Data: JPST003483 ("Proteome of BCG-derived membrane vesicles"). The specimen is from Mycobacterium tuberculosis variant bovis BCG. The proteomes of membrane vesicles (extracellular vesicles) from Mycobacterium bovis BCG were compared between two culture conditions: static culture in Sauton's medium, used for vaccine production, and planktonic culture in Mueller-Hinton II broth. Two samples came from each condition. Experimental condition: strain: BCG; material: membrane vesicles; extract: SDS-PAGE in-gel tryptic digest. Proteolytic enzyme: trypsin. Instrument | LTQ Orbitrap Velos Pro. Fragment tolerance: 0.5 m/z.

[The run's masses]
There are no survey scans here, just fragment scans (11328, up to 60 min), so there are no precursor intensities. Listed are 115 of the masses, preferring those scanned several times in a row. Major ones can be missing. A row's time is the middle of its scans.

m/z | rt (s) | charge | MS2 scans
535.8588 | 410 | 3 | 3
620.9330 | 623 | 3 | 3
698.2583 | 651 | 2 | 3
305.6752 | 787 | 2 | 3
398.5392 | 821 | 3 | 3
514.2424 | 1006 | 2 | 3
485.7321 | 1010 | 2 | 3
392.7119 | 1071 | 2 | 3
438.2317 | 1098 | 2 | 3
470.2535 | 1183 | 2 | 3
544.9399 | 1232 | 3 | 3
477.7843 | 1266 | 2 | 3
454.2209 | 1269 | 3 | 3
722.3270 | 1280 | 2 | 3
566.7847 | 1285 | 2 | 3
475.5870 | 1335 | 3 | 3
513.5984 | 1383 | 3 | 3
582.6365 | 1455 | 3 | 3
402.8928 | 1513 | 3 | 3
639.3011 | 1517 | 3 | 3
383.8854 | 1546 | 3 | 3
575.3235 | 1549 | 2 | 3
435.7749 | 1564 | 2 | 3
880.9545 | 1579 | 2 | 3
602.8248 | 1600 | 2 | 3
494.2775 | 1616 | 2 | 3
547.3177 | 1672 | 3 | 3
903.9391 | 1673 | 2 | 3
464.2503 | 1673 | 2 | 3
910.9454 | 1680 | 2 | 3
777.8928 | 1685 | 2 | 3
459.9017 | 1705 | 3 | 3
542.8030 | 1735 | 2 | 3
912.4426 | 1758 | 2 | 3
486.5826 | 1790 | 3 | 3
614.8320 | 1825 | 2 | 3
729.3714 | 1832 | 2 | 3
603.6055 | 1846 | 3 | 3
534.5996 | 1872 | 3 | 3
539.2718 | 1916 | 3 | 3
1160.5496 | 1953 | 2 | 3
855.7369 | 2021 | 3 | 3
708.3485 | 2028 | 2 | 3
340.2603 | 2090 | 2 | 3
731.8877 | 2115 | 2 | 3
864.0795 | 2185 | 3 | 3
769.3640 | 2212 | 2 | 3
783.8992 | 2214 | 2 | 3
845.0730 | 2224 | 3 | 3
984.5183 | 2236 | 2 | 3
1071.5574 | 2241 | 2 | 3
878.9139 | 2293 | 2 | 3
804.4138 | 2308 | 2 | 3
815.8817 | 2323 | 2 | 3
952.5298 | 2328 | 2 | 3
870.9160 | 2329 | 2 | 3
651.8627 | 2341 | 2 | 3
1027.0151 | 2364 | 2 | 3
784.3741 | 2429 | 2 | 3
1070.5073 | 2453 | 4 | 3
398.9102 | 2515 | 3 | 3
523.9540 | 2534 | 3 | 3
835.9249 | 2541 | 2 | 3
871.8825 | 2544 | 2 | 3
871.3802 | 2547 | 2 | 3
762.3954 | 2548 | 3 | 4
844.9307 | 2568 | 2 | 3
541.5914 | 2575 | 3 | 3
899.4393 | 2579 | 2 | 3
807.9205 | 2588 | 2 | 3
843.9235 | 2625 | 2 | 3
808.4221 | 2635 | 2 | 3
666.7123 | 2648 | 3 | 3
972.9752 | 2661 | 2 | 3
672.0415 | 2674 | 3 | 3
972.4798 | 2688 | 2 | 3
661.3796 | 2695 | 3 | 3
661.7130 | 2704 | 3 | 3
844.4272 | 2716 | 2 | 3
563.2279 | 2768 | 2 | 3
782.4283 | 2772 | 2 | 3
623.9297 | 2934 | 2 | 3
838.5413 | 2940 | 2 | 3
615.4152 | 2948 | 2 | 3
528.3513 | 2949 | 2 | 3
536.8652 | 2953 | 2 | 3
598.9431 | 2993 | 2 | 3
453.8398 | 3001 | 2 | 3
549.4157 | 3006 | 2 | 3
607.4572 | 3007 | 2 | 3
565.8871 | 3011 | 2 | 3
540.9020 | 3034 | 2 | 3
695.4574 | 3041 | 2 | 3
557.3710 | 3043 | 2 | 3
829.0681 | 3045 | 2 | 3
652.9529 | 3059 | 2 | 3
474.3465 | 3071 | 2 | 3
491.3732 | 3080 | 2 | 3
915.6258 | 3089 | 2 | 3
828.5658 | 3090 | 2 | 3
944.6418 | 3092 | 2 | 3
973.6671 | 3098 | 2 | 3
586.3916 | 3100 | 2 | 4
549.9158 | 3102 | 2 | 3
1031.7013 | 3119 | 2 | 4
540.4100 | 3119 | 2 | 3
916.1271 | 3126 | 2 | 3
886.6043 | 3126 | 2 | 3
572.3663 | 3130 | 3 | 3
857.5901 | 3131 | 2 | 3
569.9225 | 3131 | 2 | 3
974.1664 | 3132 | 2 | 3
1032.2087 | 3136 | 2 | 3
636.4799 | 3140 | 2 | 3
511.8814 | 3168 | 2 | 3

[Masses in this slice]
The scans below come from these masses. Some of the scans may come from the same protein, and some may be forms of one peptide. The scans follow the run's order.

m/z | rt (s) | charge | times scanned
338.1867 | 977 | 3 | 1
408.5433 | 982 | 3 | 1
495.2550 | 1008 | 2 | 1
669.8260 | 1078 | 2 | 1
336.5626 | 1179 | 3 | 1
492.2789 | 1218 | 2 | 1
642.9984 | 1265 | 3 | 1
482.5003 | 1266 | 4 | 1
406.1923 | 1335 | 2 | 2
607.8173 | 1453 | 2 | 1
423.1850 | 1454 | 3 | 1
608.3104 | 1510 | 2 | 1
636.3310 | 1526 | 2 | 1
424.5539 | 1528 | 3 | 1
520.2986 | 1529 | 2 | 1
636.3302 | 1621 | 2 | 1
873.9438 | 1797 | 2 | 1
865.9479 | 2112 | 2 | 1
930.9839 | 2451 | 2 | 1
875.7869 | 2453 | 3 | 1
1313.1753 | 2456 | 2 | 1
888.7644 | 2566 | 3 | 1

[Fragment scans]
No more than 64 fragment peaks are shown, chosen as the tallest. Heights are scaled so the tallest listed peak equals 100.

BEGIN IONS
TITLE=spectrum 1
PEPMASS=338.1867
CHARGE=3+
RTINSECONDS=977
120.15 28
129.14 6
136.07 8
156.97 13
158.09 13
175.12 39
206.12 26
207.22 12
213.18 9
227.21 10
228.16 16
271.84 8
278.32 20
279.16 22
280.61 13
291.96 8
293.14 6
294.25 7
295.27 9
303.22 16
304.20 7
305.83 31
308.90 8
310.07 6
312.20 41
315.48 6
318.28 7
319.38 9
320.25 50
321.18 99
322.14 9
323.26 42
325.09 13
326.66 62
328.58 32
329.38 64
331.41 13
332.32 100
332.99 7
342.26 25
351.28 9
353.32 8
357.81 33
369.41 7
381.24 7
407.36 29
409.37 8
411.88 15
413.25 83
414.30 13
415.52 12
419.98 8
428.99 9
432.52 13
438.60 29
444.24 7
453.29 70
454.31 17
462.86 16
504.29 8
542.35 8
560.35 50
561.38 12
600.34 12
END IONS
Peak labels:
175.12: y1 +R
312.20: y2 +H
413.25: y3 +T
560.35: y4 +F
428.99: y7++ +APQ
228.16: b2 +RA
453.29: b4 +PQ
227.21: b4++
600.34: b5 +F
351.28: b6++ +T
294.25: y2-H2O
542.35: y4-H2O
129.14: a1
332.32: precursor-H2O+++
120.15: immonium F
414.30: y3 isotope
454.31: b4 isotope
561.38: y4 isotope
Proposed peptide: RAPQFTHR, probability 99%
From: Probable enoyl-CoA hydratase EchA8 (echA8, P9WNN9)

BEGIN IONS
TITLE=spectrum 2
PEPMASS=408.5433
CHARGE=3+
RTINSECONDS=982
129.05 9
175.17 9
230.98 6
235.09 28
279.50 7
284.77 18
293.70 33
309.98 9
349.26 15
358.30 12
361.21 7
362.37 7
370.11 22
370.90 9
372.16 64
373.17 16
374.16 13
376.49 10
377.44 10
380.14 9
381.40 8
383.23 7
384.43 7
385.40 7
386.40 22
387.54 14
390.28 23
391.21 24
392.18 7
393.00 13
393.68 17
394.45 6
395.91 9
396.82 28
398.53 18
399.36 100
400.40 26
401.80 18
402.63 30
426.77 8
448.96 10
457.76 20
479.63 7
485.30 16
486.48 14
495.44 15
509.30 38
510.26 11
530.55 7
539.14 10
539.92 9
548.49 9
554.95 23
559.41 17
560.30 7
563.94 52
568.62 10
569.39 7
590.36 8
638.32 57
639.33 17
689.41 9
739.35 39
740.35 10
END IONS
Peak labels:
509.30: y4
638.32: y5 +E
739.35: y6 +T
370.11: y6++
426.77: y7++ +I
495.44: y8++ +H
563.94: y9++ +H
235.09: b2 +PH
372.16: b3 +H
485.30: b4 +I
293.70: b5++ +T
358.30: b6++ +E
393.68: b7++ +A
457.76: b8++ +Q
129.05: y1-H2O
361.21: y6-H2O++
284.77: b5-H2O++
402.63: precursor-H2O+++
373.17: b3 isotope
510.26: y4 isotope
639.33: y5 isotope
740.35: y6 isotope
Proposed peptide: PHHITEAQYK, probability 99%
From: Imidazoleglycerol-phosphate dehydratase (hisB, P9WML9)

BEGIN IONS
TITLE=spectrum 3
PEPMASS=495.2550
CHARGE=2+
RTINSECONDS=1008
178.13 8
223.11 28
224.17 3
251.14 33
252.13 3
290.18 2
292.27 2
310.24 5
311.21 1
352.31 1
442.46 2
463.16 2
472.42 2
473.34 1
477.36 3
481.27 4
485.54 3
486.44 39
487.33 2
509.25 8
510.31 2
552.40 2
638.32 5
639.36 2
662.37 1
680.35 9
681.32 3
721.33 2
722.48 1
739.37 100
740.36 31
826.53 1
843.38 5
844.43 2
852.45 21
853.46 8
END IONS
Relative to scan 2, the neutral mass is about 234.11 Da lighter. Recurring here: scan 2's y4, y5 and y6. Moved by the same mass: scan 2's b4 to 251.14 (b2 here).
Peak labels:
310.24: y2 +YK
509.25: y4 +AQ
638.32: y5 +E
739.37: y6 +T
852.45: y7 +I
251.14: b2 +HI
481.27: b4 +TE
552.40: b5 +A
680.35: b6 +Q
843.38: b7 +Y
721.33: y6-H2O
662.37: b6-H2O
223.11: a2
486.44: precursor-H2O++
510.31: y4 isotope
639.36: y5 isotope
681.32: b6 isotope
722.48: y6-H2O isotope
740.36: y6 isotope
844.43: b7 isotope
853.46: y7 isotope
Proposed peptide: HITEAQYK, probability 99%
From: Imidazoleglycerol-phosphate dehydratase (hisB, P9WML9)

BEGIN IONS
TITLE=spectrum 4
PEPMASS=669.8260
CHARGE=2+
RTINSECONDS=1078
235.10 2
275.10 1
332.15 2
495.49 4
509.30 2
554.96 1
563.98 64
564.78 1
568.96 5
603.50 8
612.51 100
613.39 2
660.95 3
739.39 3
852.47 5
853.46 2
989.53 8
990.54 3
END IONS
Compared with scan 2, the neutral mass is about 115.03 Da heavier. Shared peaks include that scan's y4, y6, y8++ and y9++.
Peak labels:
509.30: y4
739.39: y6 +TE
852.47: y7 +I
989.53: y8 +H
495.49: y8++
563.98: y9++ +H
612.51: y10++ +P
603.50: y10-H2O++
332.15: b3-H2O
660.95: precursor-H2O++
853.46: y7 isotope
990.54: y8 isotope
Proposed peptide: DPHHITEAQYK, probability 99%
From: Imidazoleglycerol-phosphate dehydratase (hisB, P9WML9)

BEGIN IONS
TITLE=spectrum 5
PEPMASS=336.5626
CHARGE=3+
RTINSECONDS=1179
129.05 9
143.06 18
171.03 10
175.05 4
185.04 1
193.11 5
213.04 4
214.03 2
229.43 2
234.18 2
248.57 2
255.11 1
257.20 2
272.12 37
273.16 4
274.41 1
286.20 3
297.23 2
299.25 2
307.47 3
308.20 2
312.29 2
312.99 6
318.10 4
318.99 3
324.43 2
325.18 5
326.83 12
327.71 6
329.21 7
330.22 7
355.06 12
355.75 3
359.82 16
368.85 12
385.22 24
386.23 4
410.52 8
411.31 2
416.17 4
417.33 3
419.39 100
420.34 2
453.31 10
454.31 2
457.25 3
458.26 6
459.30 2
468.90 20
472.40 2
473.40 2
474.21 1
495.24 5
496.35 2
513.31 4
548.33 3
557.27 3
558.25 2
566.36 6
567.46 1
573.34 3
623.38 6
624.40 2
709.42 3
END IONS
Peak labels:
175.05: y1 +R
272.12: y2 +P
385.22: y3 +L
513.31: y4 +K
257.20: y4++
709.42: y6 +PV
355.06: y6++
419.39: y7++ +K
468.90: y8++ +V
171.03: b2 +AV
495.24: b5 +KPV
623.38: b6 +K
368.85: b7++ +L
359.82: b7-H2O++
143.06: a2
386.23: y3 isotope
496.35: b5 isotope
624.40: b6 isotope
Proposed peptide: AVKPVKLPR, probability 99%
From: Probable peptidyl-prolyl cis-trans isomerase B (ppiB, P9WHW1)

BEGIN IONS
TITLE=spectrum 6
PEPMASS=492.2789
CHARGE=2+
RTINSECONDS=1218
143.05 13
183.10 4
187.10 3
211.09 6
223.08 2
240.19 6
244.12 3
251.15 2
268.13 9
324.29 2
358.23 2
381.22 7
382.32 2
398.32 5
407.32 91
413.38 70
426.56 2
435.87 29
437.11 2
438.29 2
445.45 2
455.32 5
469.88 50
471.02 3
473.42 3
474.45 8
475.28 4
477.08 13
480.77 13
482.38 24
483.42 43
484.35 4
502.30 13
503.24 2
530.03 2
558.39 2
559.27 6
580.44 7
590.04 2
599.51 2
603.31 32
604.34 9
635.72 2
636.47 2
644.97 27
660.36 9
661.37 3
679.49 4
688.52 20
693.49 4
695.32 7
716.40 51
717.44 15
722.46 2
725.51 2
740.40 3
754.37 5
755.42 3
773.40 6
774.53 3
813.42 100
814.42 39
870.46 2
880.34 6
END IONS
Peak labels: no ion series assigned
Proposed peptide: unassigned

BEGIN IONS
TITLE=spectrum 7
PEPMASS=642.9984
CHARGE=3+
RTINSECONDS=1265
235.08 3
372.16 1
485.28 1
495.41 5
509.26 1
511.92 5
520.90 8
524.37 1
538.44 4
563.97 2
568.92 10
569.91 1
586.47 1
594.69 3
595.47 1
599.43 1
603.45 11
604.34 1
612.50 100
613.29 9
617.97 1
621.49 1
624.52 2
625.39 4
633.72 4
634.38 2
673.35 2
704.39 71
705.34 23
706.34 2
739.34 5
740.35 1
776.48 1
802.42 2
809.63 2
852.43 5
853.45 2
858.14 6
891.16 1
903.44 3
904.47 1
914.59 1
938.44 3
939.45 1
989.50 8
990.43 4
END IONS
Relative to scan 4, this peptide measures about 588.34 Da heavier. The peaks in common include scan 4's y6, y7, y8, y8++, y9++ and y10++.
Peak labels:
739.34: y6
852.43: y7 +I
989.50: y8 +H
495.41: y8++
563.97: y9++ +H
612.50: y10++ +P
858.14: y14++
704.39: b6
938.44: b8 +PH
538.44: b9++ +H
809.63: b14++
603.45: y10-H2O++
705.34: b6 isotope
740.35: y6 isotope
853.45: y7 isotope
939.45: b8 isotope
990.43: y8 isotope
Proposed peptide: VLYGRDPHHITEAQYK, probability 99%
From: Imidazoleglycerol-phosphate dehydratase (hisB, P9WML9)

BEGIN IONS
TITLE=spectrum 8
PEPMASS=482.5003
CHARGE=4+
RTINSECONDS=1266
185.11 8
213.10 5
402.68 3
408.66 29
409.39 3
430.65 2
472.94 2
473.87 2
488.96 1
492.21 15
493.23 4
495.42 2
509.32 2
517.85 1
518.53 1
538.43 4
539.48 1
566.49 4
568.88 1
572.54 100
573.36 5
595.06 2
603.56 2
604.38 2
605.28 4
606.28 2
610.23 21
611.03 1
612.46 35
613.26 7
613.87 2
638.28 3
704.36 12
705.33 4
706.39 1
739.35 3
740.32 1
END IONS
The same neutral mass as scan 7, at another charge and at about the same time. Shared peaks include that scan's b6, b9++, y6 and y10++.
Peak labels:
638.28: y5
739.35: y6 +T
612.46: y10++
408.66: y10+++
572.54: y14+++
610.23: y15+++ +L
213.10: b2 +VL
704.36: b6
538.43: b9++ +PHH
492.21: y4-NH3
185.11: a2
493.23: y4-NH3 isotope
705.33: b6 isotope
740.32: y6 isotope
Proposed peptide: VLYGRDPHHITEAQYK, probability 99%
From: Imidazoleglycerol-phosphate dehydratase (hisB, P9WML9)

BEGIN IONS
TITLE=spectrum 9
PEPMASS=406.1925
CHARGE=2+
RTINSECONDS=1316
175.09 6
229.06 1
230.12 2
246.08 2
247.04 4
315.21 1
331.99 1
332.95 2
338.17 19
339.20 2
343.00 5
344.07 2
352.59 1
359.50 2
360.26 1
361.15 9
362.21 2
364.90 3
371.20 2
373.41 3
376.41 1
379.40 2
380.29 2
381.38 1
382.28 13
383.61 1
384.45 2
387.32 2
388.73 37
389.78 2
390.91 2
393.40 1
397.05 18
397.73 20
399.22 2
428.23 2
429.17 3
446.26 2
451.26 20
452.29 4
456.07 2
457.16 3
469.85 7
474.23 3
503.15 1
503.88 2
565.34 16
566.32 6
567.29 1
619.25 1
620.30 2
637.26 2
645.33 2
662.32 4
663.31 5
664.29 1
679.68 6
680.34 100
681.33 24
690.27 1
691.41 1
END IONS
Peak labels:
175.09: y1 +R
246.08: y2 +A
361.15: y3 +D
565.34: y5 +FG
247.04: b2 +M[+15.9949]V
451.26: b4 +FG
637.26: b6 +DA
397.05: precursor-H2O++
362.21: y3 isotope
452.29: b4 isotope
Proposed peptide: M[+15.9949]VFGDAR, probability 98%
From: ESX-3 secretion system protein EccC3 (eccC3, P9WNA9)

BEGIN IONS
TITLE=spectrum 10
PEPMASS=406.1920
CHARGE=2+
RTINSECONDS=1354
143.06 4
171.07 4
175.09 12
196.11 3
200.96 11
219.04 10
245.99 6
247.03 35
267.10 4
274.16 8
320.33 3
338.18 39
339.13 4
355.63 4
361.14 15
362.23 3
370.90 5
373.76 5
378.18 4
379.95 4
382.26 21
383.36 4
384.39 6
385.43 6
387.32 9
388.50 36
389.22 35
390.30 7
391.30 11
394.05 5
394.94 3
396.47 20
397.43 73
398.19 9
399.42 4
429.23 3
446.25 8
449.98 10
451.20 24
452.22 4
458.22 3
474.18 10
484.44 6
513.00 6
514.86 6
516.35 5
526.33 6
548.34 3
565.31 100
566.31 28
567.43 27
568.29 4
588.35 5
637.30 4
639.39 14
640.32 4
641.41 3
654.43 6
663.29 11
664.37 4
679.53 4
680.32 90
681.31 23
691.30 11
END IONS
The same precursor as scan 9. Shared peaks include that scan's b2, b4, b6, y1, y3 and y5.
Peak labels:
175.09: y1 +R
361.14: y3 +DA
565.31: y5 +FG
247.03: b2 +M[+15.9949]V
451.20: b4 +FG
637.30: b6 +DA
219.04: a2
397.43: precursor-H2O++
362.23: y3 isotope
452.22: b4 isotope
Proposed peptide: M[+15.9949]VFGDAR, probability 99%
From: ESX-3 secretion system protein EccC3 (eccC3, P9WNA9)

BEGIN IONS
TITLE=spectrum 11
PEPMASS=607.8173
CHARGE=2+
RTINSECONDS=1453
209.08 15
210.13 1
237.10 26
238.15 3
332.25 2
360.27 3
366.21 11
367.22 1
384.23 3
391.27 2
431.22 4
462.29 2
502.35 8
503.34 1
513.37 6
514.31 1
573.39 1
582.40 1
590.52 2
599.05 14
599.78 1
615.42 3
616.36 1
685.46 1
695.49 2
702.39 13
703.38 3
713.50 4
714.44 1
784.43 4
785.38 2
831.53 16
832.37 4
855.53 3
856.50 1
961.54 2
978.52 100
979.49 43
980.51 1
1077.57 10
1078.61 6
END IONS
Peak labels:
360.27: y3 +NAR
431.22: y4 +A
502.35: y5 +A
615.42: y6 +L
702.39: y7 +S
831.53: y8 +E
978.52: y9 +F
1077.57: y10 +V
237.10: b2 +HV
384.23: b3 +F
513.37: b4 +E
713.50: b6 +SL
784.43: b7 +A
855.53: b8 +A
961.54: y9-NH3
366.21: b3-H2O
209.08: a2
599.05: precursor-H2O++
367.22: b3-H2O isotope
503.34: y5 isotope
514.31: b4 isotope
616.36: y6 isotope
703.38: y7 isotope
714.44: b6 isotope
785.38: b7 isotope
832.37: y8 isotope
856.50: b8 isotope
979.49: y9 isotope
1078.61: y10 isotope
Proposed peptide: HVFESLAANAR, probability 99%
From: Imidazoleglycerol-phosphate dehydratase (hisB, P9WML9)

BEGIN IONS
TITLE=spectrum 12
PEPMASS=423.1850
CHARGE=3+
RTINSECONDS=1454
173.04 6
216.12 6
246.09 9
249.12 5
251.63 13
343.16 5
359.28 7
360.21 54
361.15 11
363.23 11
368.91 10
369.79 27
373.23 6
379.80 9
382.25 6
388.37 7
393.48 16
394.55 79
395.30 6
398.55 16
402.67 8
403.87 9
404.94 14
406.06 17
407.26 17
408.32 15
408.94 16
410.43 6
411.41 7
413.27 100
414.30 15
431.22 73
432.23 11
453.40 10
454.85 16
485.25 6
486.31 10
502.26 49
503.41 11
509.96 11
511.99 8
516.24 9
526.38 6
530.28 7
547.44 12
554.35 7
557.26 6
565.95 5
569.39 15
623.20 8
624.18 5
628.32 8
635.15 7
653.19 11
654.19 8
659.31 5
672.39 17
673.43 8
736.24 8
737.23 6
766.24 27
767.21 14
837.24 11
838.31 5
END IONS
Relative to scan 11, this peptide measures about 52.91 Da heavier. Shared peaks include scan 11's y3, y4 and y5. Moved by the same mass: scan 11's b6 to 766.24, b7 to 837.24.
Peak labels:
246.09: y2 +AR
360.21: y3 +N
431.22: y4 +A
216.12: y4++
502.26: y5 +A
251.63: y5++
516.24: y9++
653.19: b5
766.24: b6 +L
837.24: b7 +A
454.85: b8++ +A
547.44: b10++ +NA
413.27: y4-H2O
635.15: b5-H2O
361.15: y3 isotope
414.30: y4-H2O isotope
432.23: y4 isotope
503.41: y5 isotope
767.21: b6 isotope
838.31: b7 isotope
Proposed peptide: HVFESLAANAR + an iron(III) ion in place of three protons (+52.911 Da) (site open), probability 90%
From: Imidazoleglycerol-phosphate dehydratase (hisB, P9WML9)

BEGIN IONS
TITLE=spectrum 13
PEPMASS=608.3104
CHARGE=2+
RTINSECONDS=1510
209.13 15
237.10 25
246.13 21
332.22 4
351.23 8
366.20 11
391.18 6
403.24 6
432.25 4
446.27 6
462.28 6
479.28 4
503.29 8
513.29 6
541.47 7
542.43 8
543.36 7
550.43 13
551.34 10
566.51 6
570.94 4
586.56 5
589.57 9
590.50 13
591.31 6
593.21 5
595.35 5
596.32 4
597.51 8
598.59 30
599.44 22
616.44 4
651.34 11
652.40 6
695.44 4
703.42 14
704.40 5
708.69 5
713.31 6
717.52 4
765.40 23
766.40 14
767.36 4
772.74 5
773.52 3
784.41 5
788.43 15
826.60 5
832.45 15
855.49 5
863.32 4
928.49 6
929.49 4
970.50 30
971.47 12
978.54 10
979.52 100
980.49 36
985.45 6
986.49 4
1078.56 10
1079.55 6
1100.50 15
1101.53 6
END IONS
Against scan 11, the neutral mass is about 0.99 Da heavier. The peaks in common include scan 11's b2, b4, b6, b7 and b8.
Peak labels:
246.13: y2 +AR
432.25: y4 +AN[+0.9840]
503.29: y5 +A
616.44: y6 +L
703.42: y7 +S
832.45: y8 +E
979.52: y9 +F
1078.56: y10 +V
237.10: b2 +HV
513.29: b4 +FE
713.31: b6 +SL
784.41: b7 +A
855.49: b8 +A
970.50: b9 +N[+0.9840]
366.20: b3-H2O
695.44: b6-H2O
209.13: a2
704.40: y7 isotope
971.47: b9 isotope
980.49: y9 isotope
1079.55: y10 isotope
Proposed peptide: HVFESLAAN[+0.9840]AR, probability 99%
From: Imidazoleglycerol-phosphate dehydratase (hisB, P9WML9)

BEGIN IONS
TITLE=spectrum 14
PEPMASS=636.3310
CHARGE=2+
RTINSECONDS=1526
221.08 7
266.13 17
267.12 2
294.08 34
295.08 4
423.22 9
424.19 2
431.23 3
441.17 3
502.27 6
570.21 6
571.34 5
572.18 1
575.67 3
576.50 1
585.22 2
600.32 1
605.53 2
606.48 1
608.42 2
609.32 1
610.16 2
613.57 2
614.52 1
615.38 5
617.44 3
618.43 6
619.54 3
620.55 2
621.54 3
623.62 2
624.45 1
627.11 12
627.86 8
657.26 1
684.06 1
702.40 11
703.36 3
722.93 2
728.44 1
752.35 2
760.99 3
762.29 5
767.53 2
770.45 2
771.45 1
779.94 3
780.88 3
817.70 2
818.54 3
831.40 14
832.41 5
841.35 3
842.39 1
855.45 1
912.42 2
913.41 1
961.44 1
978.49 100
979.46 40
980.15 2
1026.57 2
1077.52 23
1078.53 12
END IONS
Relative to scan 11, this peptide measures about 57.03 Da heavier. The peaks in common include that scan's y4, y5, y6, y7, y8, y9 and y10. Shifted by that mass: that scan's b2 to 294.08, b3 to 441.17, b4 to 570.21, b6 to 770.45, b7 to 841.35.
Peak labels:
431.23: y4
502.27: y5 +A
615.38: y6 +L
702.40: y7 +S
831.40: y8 +E
978.49: y9 +F
1077.52: y10 +V
294.08: b2 +H[+57.0215]V
441.17: b3 +F
570.21: b4 +E
770.45: b6 +SL
841.35: b7 +A
912.42: b8 +A
423.22: b3-H2O
266.13: a2
627.11: precursor-H2O++
424.19: b3-H2O isotope
703.36: y7 isotope
771.45: b6 isotope
832.41: y8 isotope
842.39: b7 isotope
913.41: b8 isotope
979.46: y9 isotope
1078.53: y10 isotope
Proposed peptide: H[+57.0215]VFESLAANAR, probability 80% / [+57.0215]-HVFESLAANAR, probability 10%
From: Imidazoleglycerol-phosphate dehydratase (hisB, P9WML9)

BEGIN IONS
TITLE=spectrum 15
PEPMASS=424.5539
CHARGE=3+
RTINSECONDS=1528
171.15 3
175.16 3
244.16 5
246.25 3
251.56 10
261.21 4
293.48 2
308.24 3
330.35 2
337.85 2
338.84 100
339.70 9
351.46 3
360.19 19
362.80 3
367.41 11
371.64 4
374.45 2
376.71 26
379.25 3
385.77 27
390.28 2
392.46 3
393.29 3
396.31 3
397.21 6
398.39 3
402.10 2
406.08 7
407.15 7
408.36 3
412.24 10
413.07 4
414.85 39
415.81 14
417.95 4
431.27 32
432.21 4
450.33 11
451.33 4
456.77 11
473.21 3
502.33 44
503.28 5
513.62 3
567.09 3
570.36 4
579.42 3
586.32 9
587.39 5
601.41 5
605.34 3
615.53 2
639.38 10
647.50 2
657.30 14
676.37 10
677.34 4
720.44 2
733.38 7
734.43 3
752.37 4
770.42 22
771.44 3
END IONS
Peak labels:
175.16: y1 +R
246.25: y2 +A
360.19: y3 +N
431.27: y4 +A
502.33: y5 +A
251.56: y5++
308.24: y6++ +L
570.36: b4
657.30: b5 +S
770.42: b6 +L
385.77: b6++
456.77: b8++ +AA
639.38: b5-H2O
376.71: b6-H2O++
412.24: b7-H2O++
432.21: y4 isotope
503.28: y5 isotope
771.44: b6 isotope
Proposed peptide: [+57.0215]-HVFESLAANAR, probability 40% / H[+57.0215]VFESLAANAR, probability 25%
From: Imidazoleglycerol-phosphate dehydratase (hisB, P9WML9), if the peptide is right

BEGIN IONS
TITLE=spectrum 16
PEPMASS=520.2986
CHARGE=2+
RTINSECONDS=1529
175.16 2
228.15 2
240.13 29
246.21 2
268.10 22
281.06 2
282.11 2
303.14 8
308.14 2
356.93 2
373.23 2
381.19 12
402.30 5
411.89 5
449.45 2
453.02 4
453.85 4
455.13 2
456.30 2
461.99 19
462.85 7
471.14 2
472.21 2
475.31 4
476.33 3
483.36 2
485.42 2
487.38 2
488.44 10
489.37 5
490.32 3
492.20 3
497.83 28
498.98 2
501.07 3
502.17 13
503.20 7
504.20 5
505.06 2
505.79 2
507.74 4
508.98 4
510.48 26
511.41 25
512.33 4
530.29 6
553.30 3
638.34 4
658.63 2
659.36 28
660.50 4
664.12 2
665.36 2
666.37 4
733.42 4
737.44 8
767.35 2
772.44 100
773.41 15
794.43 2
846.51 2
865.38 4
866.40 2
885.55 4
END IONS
Peak labels:
175.16: y1 +R
246.21: y2 +A
303.14: y3 +G
402.30: y4 +V
530.29: y5 +Q
659.36: y6 +E
772.44: y7 +I
885.55: y8 +I
268.10: b2 +[+57.0215]-PI
381.19: b3 +I
510.48: b4 +E
638.34: b5 +Q
737.44: b6 +V
794.43: b7 +G
492.20: b4-H2O
240.13: a2
660.50: y6 isotope
773.41: y7 isotope
Proposed peptide: [+57.0215]-PIIEQVGAR, probability 75%
From: a variant or close relative of Enolase (eno, P9WNL1), if the peptide is right

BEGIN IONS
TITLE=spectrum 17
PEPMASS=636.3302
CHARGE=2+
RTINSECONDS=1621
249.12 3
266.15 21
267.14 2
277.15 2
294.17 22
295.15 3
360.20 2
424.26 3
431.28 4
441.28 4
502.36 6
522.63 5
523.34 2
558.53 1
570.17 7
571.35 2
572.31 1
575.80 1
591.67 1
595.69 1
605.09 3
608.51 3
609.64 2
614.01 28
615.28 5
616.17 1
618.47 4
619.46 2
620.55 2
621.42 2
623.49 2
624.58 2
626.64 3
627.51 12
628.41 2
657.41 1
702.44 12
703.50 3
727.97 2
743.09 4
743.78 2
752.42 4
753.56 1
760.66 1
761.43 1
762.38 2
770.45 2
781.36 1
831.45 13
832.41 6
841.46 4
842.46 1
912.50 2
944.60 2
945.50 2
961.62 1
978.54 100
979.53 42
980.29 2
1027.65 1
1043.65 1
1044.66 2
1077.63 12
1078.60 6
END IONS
Relative to scan 11, the neutral mass is about 57.03 Da heavier. Shared peaks include scan 11's y3, y4, y5, y6, y7, y8, y9 and y10. Shifted by that mass: scan 11's b2 to 294.17, b3 to 441.28, b4 to 570.17, b7 to 841.46.
Peak labels:
360.20: y3 +NAR
431.28: y4 +A
502.36: y5 +A
615.28: y6 +L
702.44: y7 +S
831.45: y8 +E
978.54: y9 +F
1077.63: y10 +V
294.17: b2 +H[+57.0215]V
441.28: b3 +F
570.17: b4 +E
841.46: b7 +SLA
424.26: b3-NH3
752.42: b6-H2O
266.15: a2
627.51: precursor-H2O++
571.35: b4 isotope
616.17: y6 isotope
703.50: y7 isotope
753.56: b6-H2O isotope
832.41: y8 isotope
842.46: b7 isotope
979.53: y9 isotope
1078.60: y10 isotope
Proposed peptide: H[+57.0215]VFESLAANAR, probability 70% / [+57.0215]-HVFESLAANAR, probability 20%
From: Imidazoleglycerol-phosphate dehydratase (hisB, P9WML9)

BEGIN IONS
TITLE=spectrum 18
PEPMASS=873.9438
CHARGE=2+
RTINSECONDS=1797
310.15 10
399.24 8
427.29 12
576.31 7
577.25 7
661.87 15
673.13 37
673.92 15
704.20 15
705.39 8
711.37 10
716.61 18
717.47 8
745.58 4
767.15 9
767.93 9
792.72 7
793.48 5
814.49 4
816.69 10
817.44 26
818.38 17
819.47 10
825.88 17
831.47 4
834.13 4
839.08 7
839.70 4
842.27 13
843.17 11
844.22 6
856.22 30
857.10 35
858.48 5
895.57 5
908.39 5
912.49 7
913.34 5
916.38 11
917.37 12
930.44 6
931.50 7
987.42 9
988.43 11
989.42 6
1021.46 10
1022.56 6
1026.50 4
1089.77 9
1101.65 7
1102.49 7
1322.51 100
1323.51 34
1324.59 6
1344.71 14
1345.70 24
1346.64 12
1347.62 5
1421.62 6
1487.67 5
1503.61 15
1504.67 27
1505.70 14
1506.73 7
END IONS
Peak labels:
576.31: y5
704.20: y6 +Q
916.38: y8 +VL
987.42: y9 +A
1344.71: y12 +PM[+15.9949]L
673.13: y12++
716.61: y13++ +S
767.15: y14++ +T
831.47: b8
930.44: b9 +V
1503.61: b14
399.24: y4-NH3
912.49: b9-H2O
1026.50: b10-NH3
817.44: y7 or y15++
705.39: y6 isotope
913.34: b9-H2O isotope
Proposed peptide: LTTSPM[+15.9949]LAVLQC[+57.0215]GDPK, probability 99%
From: Probable peptidyl-prolyl cis-trans isomerase B (ppiB, P9WHW1)

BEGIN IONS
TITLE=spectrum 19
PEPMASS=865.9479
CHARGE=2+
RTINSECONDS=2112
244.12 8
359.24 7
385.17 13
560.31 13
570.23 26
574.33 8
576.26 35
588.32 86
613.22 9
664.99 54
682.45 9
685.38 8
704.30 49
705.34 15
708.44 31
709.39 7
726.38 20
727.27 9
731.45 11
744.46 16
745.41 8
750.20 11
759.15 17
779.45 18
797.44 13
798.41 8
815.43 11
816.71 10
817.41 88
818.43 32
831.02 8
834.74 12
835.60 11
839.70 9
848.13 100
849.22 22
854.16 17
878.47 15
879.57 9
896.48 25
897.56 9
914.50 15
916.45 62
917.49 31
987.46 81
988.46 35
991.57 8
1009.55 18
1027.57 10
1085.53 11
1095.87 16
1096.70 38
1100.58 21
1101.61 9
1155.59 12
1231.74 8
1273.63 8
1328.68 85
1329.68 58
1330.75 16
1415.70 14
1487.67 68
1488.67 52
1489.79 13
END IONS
Against scan 18, this peptide measures about 15.99 Da lighter. Shared peaks include scan 18's y5, y6, y8 and y9. Shifted by that mass, divided by the ion's charge: that scan's b8 to 815.43, b9 to 914.50, b14 to 1487.67, y12 to 1328.68, y12++ to 664.99.
Peak labels:
244.12: y2 +PK
359.24: y3 +D
576.26: y5 +C[+57.0215]G
704.30: y6 +Q
817.41: y7 +L
916.45: y8 +V
987.46: y9 +A
1100.58: y10 +L
1231.74: y11 +M
1328.68: y12 +P
664.99: y12++
1415.70: y13 +S
708.44: y13++
759.15: y14++ +T
744.46: b7
815.43: b8 +A
914.50: b9 +V
1027.57: b10 +L
1155.59: b11 +Q
1487.67: b14 +C[+57.0215]GD
385.17: b4-H2O
613.22: b6-H2O
726.38: b7-H2O
797.44: b8-H2O
896.48: b9-H2O
1009.55: b10-H2O
705.34: y6 isotope
727.27: b7-H2O isotope
745.41: b7 isotope
798.41: b8-H2O isotope
818.43: y7 isotope
897.56: b9-H2O isotope
917.49: y8 isotope
988.46: y9 isotope
1101.61: y10 isotope
1329.68: y12 isotope
1488.67: b14 isotope
Proposed peptide: LTTSPMLAVLQC[+57.0215]GDPK, probability 99%
From: Probable peptidyl-prolyl cis-trans isomerase B (ppiB, P9WHW1)

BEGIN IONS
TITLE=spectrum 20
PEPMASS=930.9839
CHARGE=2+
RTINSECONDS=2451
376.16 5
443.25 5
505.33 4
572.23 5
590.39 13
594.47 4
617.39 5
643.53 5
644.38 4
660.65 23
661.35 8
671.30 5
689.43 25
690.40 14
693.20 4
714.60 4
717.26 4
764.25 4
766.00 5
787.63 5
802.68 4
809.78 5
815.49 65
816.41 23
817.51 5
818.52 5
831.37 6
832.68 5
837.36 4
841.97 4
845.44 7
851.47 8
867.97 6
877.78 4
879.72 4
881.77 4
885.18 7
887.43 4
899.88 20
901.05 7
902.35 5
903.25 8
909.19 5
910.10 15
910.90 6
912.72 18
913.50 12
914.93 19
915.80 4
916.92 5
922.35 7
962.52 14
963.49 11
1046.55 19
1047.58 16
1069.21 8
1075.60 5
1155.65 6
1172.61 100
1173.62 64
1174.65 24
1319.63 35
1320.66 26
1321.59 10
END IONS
Peak labels:
590.39: y6
815.49: y8 +PQ
962.52: y9 +F
1075.60: y10 +L
1172.61: y11 +P
1319.63: y12 +F
660.65: y12++
443.25: b4
689.43: b6 +VF
1046.55: b9 +PLF
1155.65: y11-NH3
671.30: b6-H2O
661.35: a6
690.40: b6 isotope
816.41: y8 isotope
963.49: y9 isotope
1173.62: y11 isotope
1320.66: y12 isotope
Proposed peptide: LDDVVFPLFPQGGGFPR, probability 90%
From: Soluble aldose sugar dehydrogenase YliI (yliI, A0A0E8P0L8)

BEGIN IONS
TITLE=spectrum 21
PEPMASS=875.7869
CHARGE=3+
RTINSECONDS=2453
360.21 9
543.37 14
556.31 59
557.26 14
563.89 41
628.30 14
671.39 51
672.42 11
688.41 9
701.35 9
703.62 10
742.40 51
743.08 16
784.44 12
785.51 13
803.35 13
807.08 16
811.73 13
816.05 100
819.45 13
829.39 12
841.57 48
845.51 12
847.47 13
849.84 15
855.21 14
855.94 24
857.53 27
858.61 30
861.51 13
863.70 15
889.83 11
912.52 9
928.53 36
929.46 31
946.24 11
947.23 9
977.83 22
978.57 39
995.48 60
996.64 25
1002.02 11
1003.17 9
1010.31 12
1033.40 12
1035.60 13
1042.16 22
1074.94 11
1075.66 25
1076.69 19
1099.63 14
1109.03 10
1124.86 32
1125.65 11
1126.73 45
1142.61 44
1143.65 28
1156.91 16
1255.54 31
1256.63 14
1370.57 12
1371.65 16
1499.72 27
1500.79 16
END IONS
Peak labels:
360.21: y3 +NAR
556.31: y5 +PV
671.39: y6 +D
784.44: y7 +L
841.57: y8 +G
928.53: y9 +S
1126.73: y11 +PT
563.89: y11++
742.40: y14++ +LDE
816.05: y15++ +F
1042.16: y19++
1099.63: y20++ +D
1156.91: y21++ +N
543.37: b5
995.48: b9
1142.61: b10 +F
1499.72: b13 +LDE
849.84: b15++ +PT
1035.60: b19++
807.08: y15-H2O++
912.52: b17-H2O++
1124.86: b21-H2O++
628.30: y12++ or b11++
1255.54: y12 or b11
1370.57: y13 or b12
557.26: y5 isotope
672.42: y6 isotope
996.64: b9 isotope
1143.65: b10 isotope
1500.79: b13 isotope
Proposed peptide: SLINDPELLFLDEPTSGLDPVNAR, probability 99%
From: Fluoroquinolones export ATP-binding protein Rv2688c (Rv2688c, P9WQL7) (or a close relative)

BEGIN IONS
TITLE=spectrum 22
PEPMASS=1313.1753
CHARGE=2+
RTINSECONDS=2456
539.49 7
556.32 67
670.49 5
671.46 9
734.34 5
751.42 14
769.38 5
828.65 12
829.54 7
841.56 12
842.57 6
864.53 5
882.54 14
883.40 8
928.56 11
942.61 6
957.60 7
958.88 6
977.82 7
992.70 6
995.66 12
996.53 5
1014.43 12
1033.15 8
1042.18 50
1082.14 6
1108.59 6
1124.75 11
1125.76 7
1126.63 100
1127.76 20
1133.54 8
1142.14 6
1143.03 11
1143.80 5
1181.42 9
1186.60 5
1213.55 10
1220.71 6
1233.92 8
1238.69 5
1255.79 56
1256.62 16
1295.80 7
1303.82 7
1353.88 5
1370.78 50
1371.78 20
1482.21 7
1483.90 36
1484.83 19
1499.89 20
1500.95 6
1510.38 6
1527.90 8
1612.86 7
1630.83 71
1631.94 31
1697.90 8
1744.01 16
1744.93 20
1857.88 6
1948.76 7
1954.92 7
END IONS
Same neutral mass as scan 21, in a different charge state and at about the same time. Shared peaks include that scan's b9, b13, y5, y6, y8, y9, y11 and y19++.
Peak labels:
556.32: y5
671.46: y6 +D
841.56: y8 +GL
928.56: y9 +S
1126.63: y11 +PT
1370.78: y13 +DE
1483.90: y14 +L
1630.83: y15 +F
1744.01: y16 +L
1042.18: y19++ +PEL
1213.55: y22++ +IND
769.38: b7
882.54: b8 +L
995.66: b9 +L
1499.89: b13
1697.90: b15 +PT
539.49: y5-NH3
1108.59: y11-H2O
1612.86: y15-H2O
1033.15: y19-H2O++
751.42: b7-H2O
864.53: b8-H2O
1124.75: b10-H2O
1353.88: b12-NH3
1255.79: b11 or y12
842.57: y8 isotope
883.40: b8 isotope
996.53: b9 isotope
1127.76: y11 isotope
1371.78: y13 isotope
1484.83: y14 isotope
1500.95: b13 isotope
1631.94: y15 isotope
1744.93: y16 isotope
Proposed peptide: SLINDPELLFLDEPTSGLDPVNAR, probability 99%
From: Fluoroquinolones export ATP-binding protein Rv2688c (Rv2688c, P9WQL7) (or a close relative)

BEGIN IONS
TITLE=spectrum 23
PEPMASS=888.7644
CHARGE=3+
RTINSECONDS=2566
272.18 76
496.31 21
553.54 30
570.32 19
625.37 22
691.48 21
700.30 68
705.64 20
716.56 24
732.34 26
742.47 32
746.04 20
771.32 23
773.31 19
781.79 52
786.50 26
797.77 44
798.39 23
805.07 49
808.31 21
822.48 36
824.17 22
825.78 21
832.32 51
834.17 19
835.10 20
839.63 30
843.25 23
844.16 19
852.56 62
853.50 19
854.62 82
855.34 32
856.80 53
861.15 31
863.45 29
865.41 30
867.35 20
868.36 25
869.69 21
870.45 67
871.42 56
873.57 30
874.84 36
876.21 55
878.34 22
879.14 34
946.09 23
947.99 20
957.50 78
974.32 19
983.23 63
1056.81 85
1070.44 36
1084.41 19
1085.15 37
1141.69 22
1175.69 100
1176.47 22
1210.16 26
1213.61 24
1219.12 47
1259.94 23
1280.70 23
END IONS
Peak labels:
496.31: y4
700.30: y6 +FG
771.32: y7 +A
957.50: y9 +AD
1070.44: y10 +I
1141.69: y11 +A
1175.69: y24++
1219.12: y25++ +S
570.32: b12++
691.48: b14++ +EL
797.77: b17++ +AAA
854.62: b18++ +I
983.23: b21++ +ADA
1056.81: b22++ +F
1085.15: b23++ +G
1259.94: b26++ +SFD
868.36: y8-H2O
946.09: y19-H2O++
1210.16: y25-H2O++
867.35: b9-NH3
Proposed peptide: NLSPN[+0.9840]GGDKPTGELAAAIADAFGSFDK, probability 70%
From: Superoxide dismutase [Fe] (sodB, P9WGE7), if the peptide is right

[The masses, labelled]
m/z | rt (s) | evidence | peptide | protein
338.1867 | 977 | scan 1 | RAPQFTHR | echA8
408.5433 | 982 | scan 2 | PHHITEAQYK | hisB
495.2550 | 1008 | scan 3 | HITEAQYK | hisB
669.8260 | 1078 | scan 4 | DPHHITEAQYK | hisB
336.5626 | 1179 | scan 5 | AVKPVKLPR | ppiB
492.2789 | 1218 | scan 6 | unlabelled | -
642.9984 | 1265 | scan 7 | VLYGRDPHHITEAQYK | hisB
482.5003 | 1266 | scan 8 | VLYGRDPHHITEAQYK | hisB
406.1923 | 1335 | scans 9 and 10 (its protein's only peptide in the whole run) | M[+15.9949]VFGDAR | eccC3 (rests on one peptide)
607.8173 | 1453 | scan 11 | HVFESLAANAR | hisB
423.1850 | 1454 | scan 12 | HVFESLAANAR and an iron(III) ion in place of three protons (+52.911 Da), position not fixed by the fragments | hisB
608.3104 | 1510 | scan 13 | HVFESLAAN[+0.9840]AR | hisB
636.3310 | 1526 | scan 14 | H[+57.0215]VFESLAANAR (site uncertain) | hisB
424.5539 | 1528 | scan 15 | [+57.0215]-HVFESLAANAR (only a guess) | hisB, if the peptide is right
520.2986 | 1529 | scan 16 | [+57.0215]-PIIEQVGAR (uncertain) | a variant or close relative of eno, if the peptide is right
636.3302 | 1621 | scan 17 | H[+57.0215]VFESLAANAR (site uncertain) | hisB
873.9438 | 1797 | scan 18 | LTTSPM[+15.9949]LAVLQC[+57.0215]GDPK | ppiB
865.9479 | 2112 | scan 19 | LTTSPMLAVLQC[+57.0215]GDPK | ppiB
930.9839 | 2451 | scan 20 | LDDVVFPLFPQGGGFPR | yliI
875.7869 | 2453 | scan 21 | SLINDPELLFLDEPTSGLDPVNAR | Rv2688c (or a close relative)
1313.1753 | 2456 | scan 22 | SLINDPELLFLDEPTSGLDPVNAR | Rv2688c (or a close relative)
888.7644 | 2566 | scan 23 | NLSPN[+0.9840]GGDKPTGELAAAIADAFGSFDK (uncertain) | sodB, if the peptide is right

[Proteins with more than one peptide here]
- Scans 2, 3, 4, 7, 8, 11, 12, 13, 14 and 17: 5 peptides of Imidazoleglycerol-phosphate dehydratase (hisB, P9WML9). These scans cover residues 152-162 and 169-184 of its 210 residues. Scan 15 may belong here too.
- Scans 5, 18 and 19: 2 peptides of Probable peptidyl-prolyl cis-trans isomerase B (ppiB, P9WHW1). These scans cover residues 122-130 and 185-200 of its 308 residues.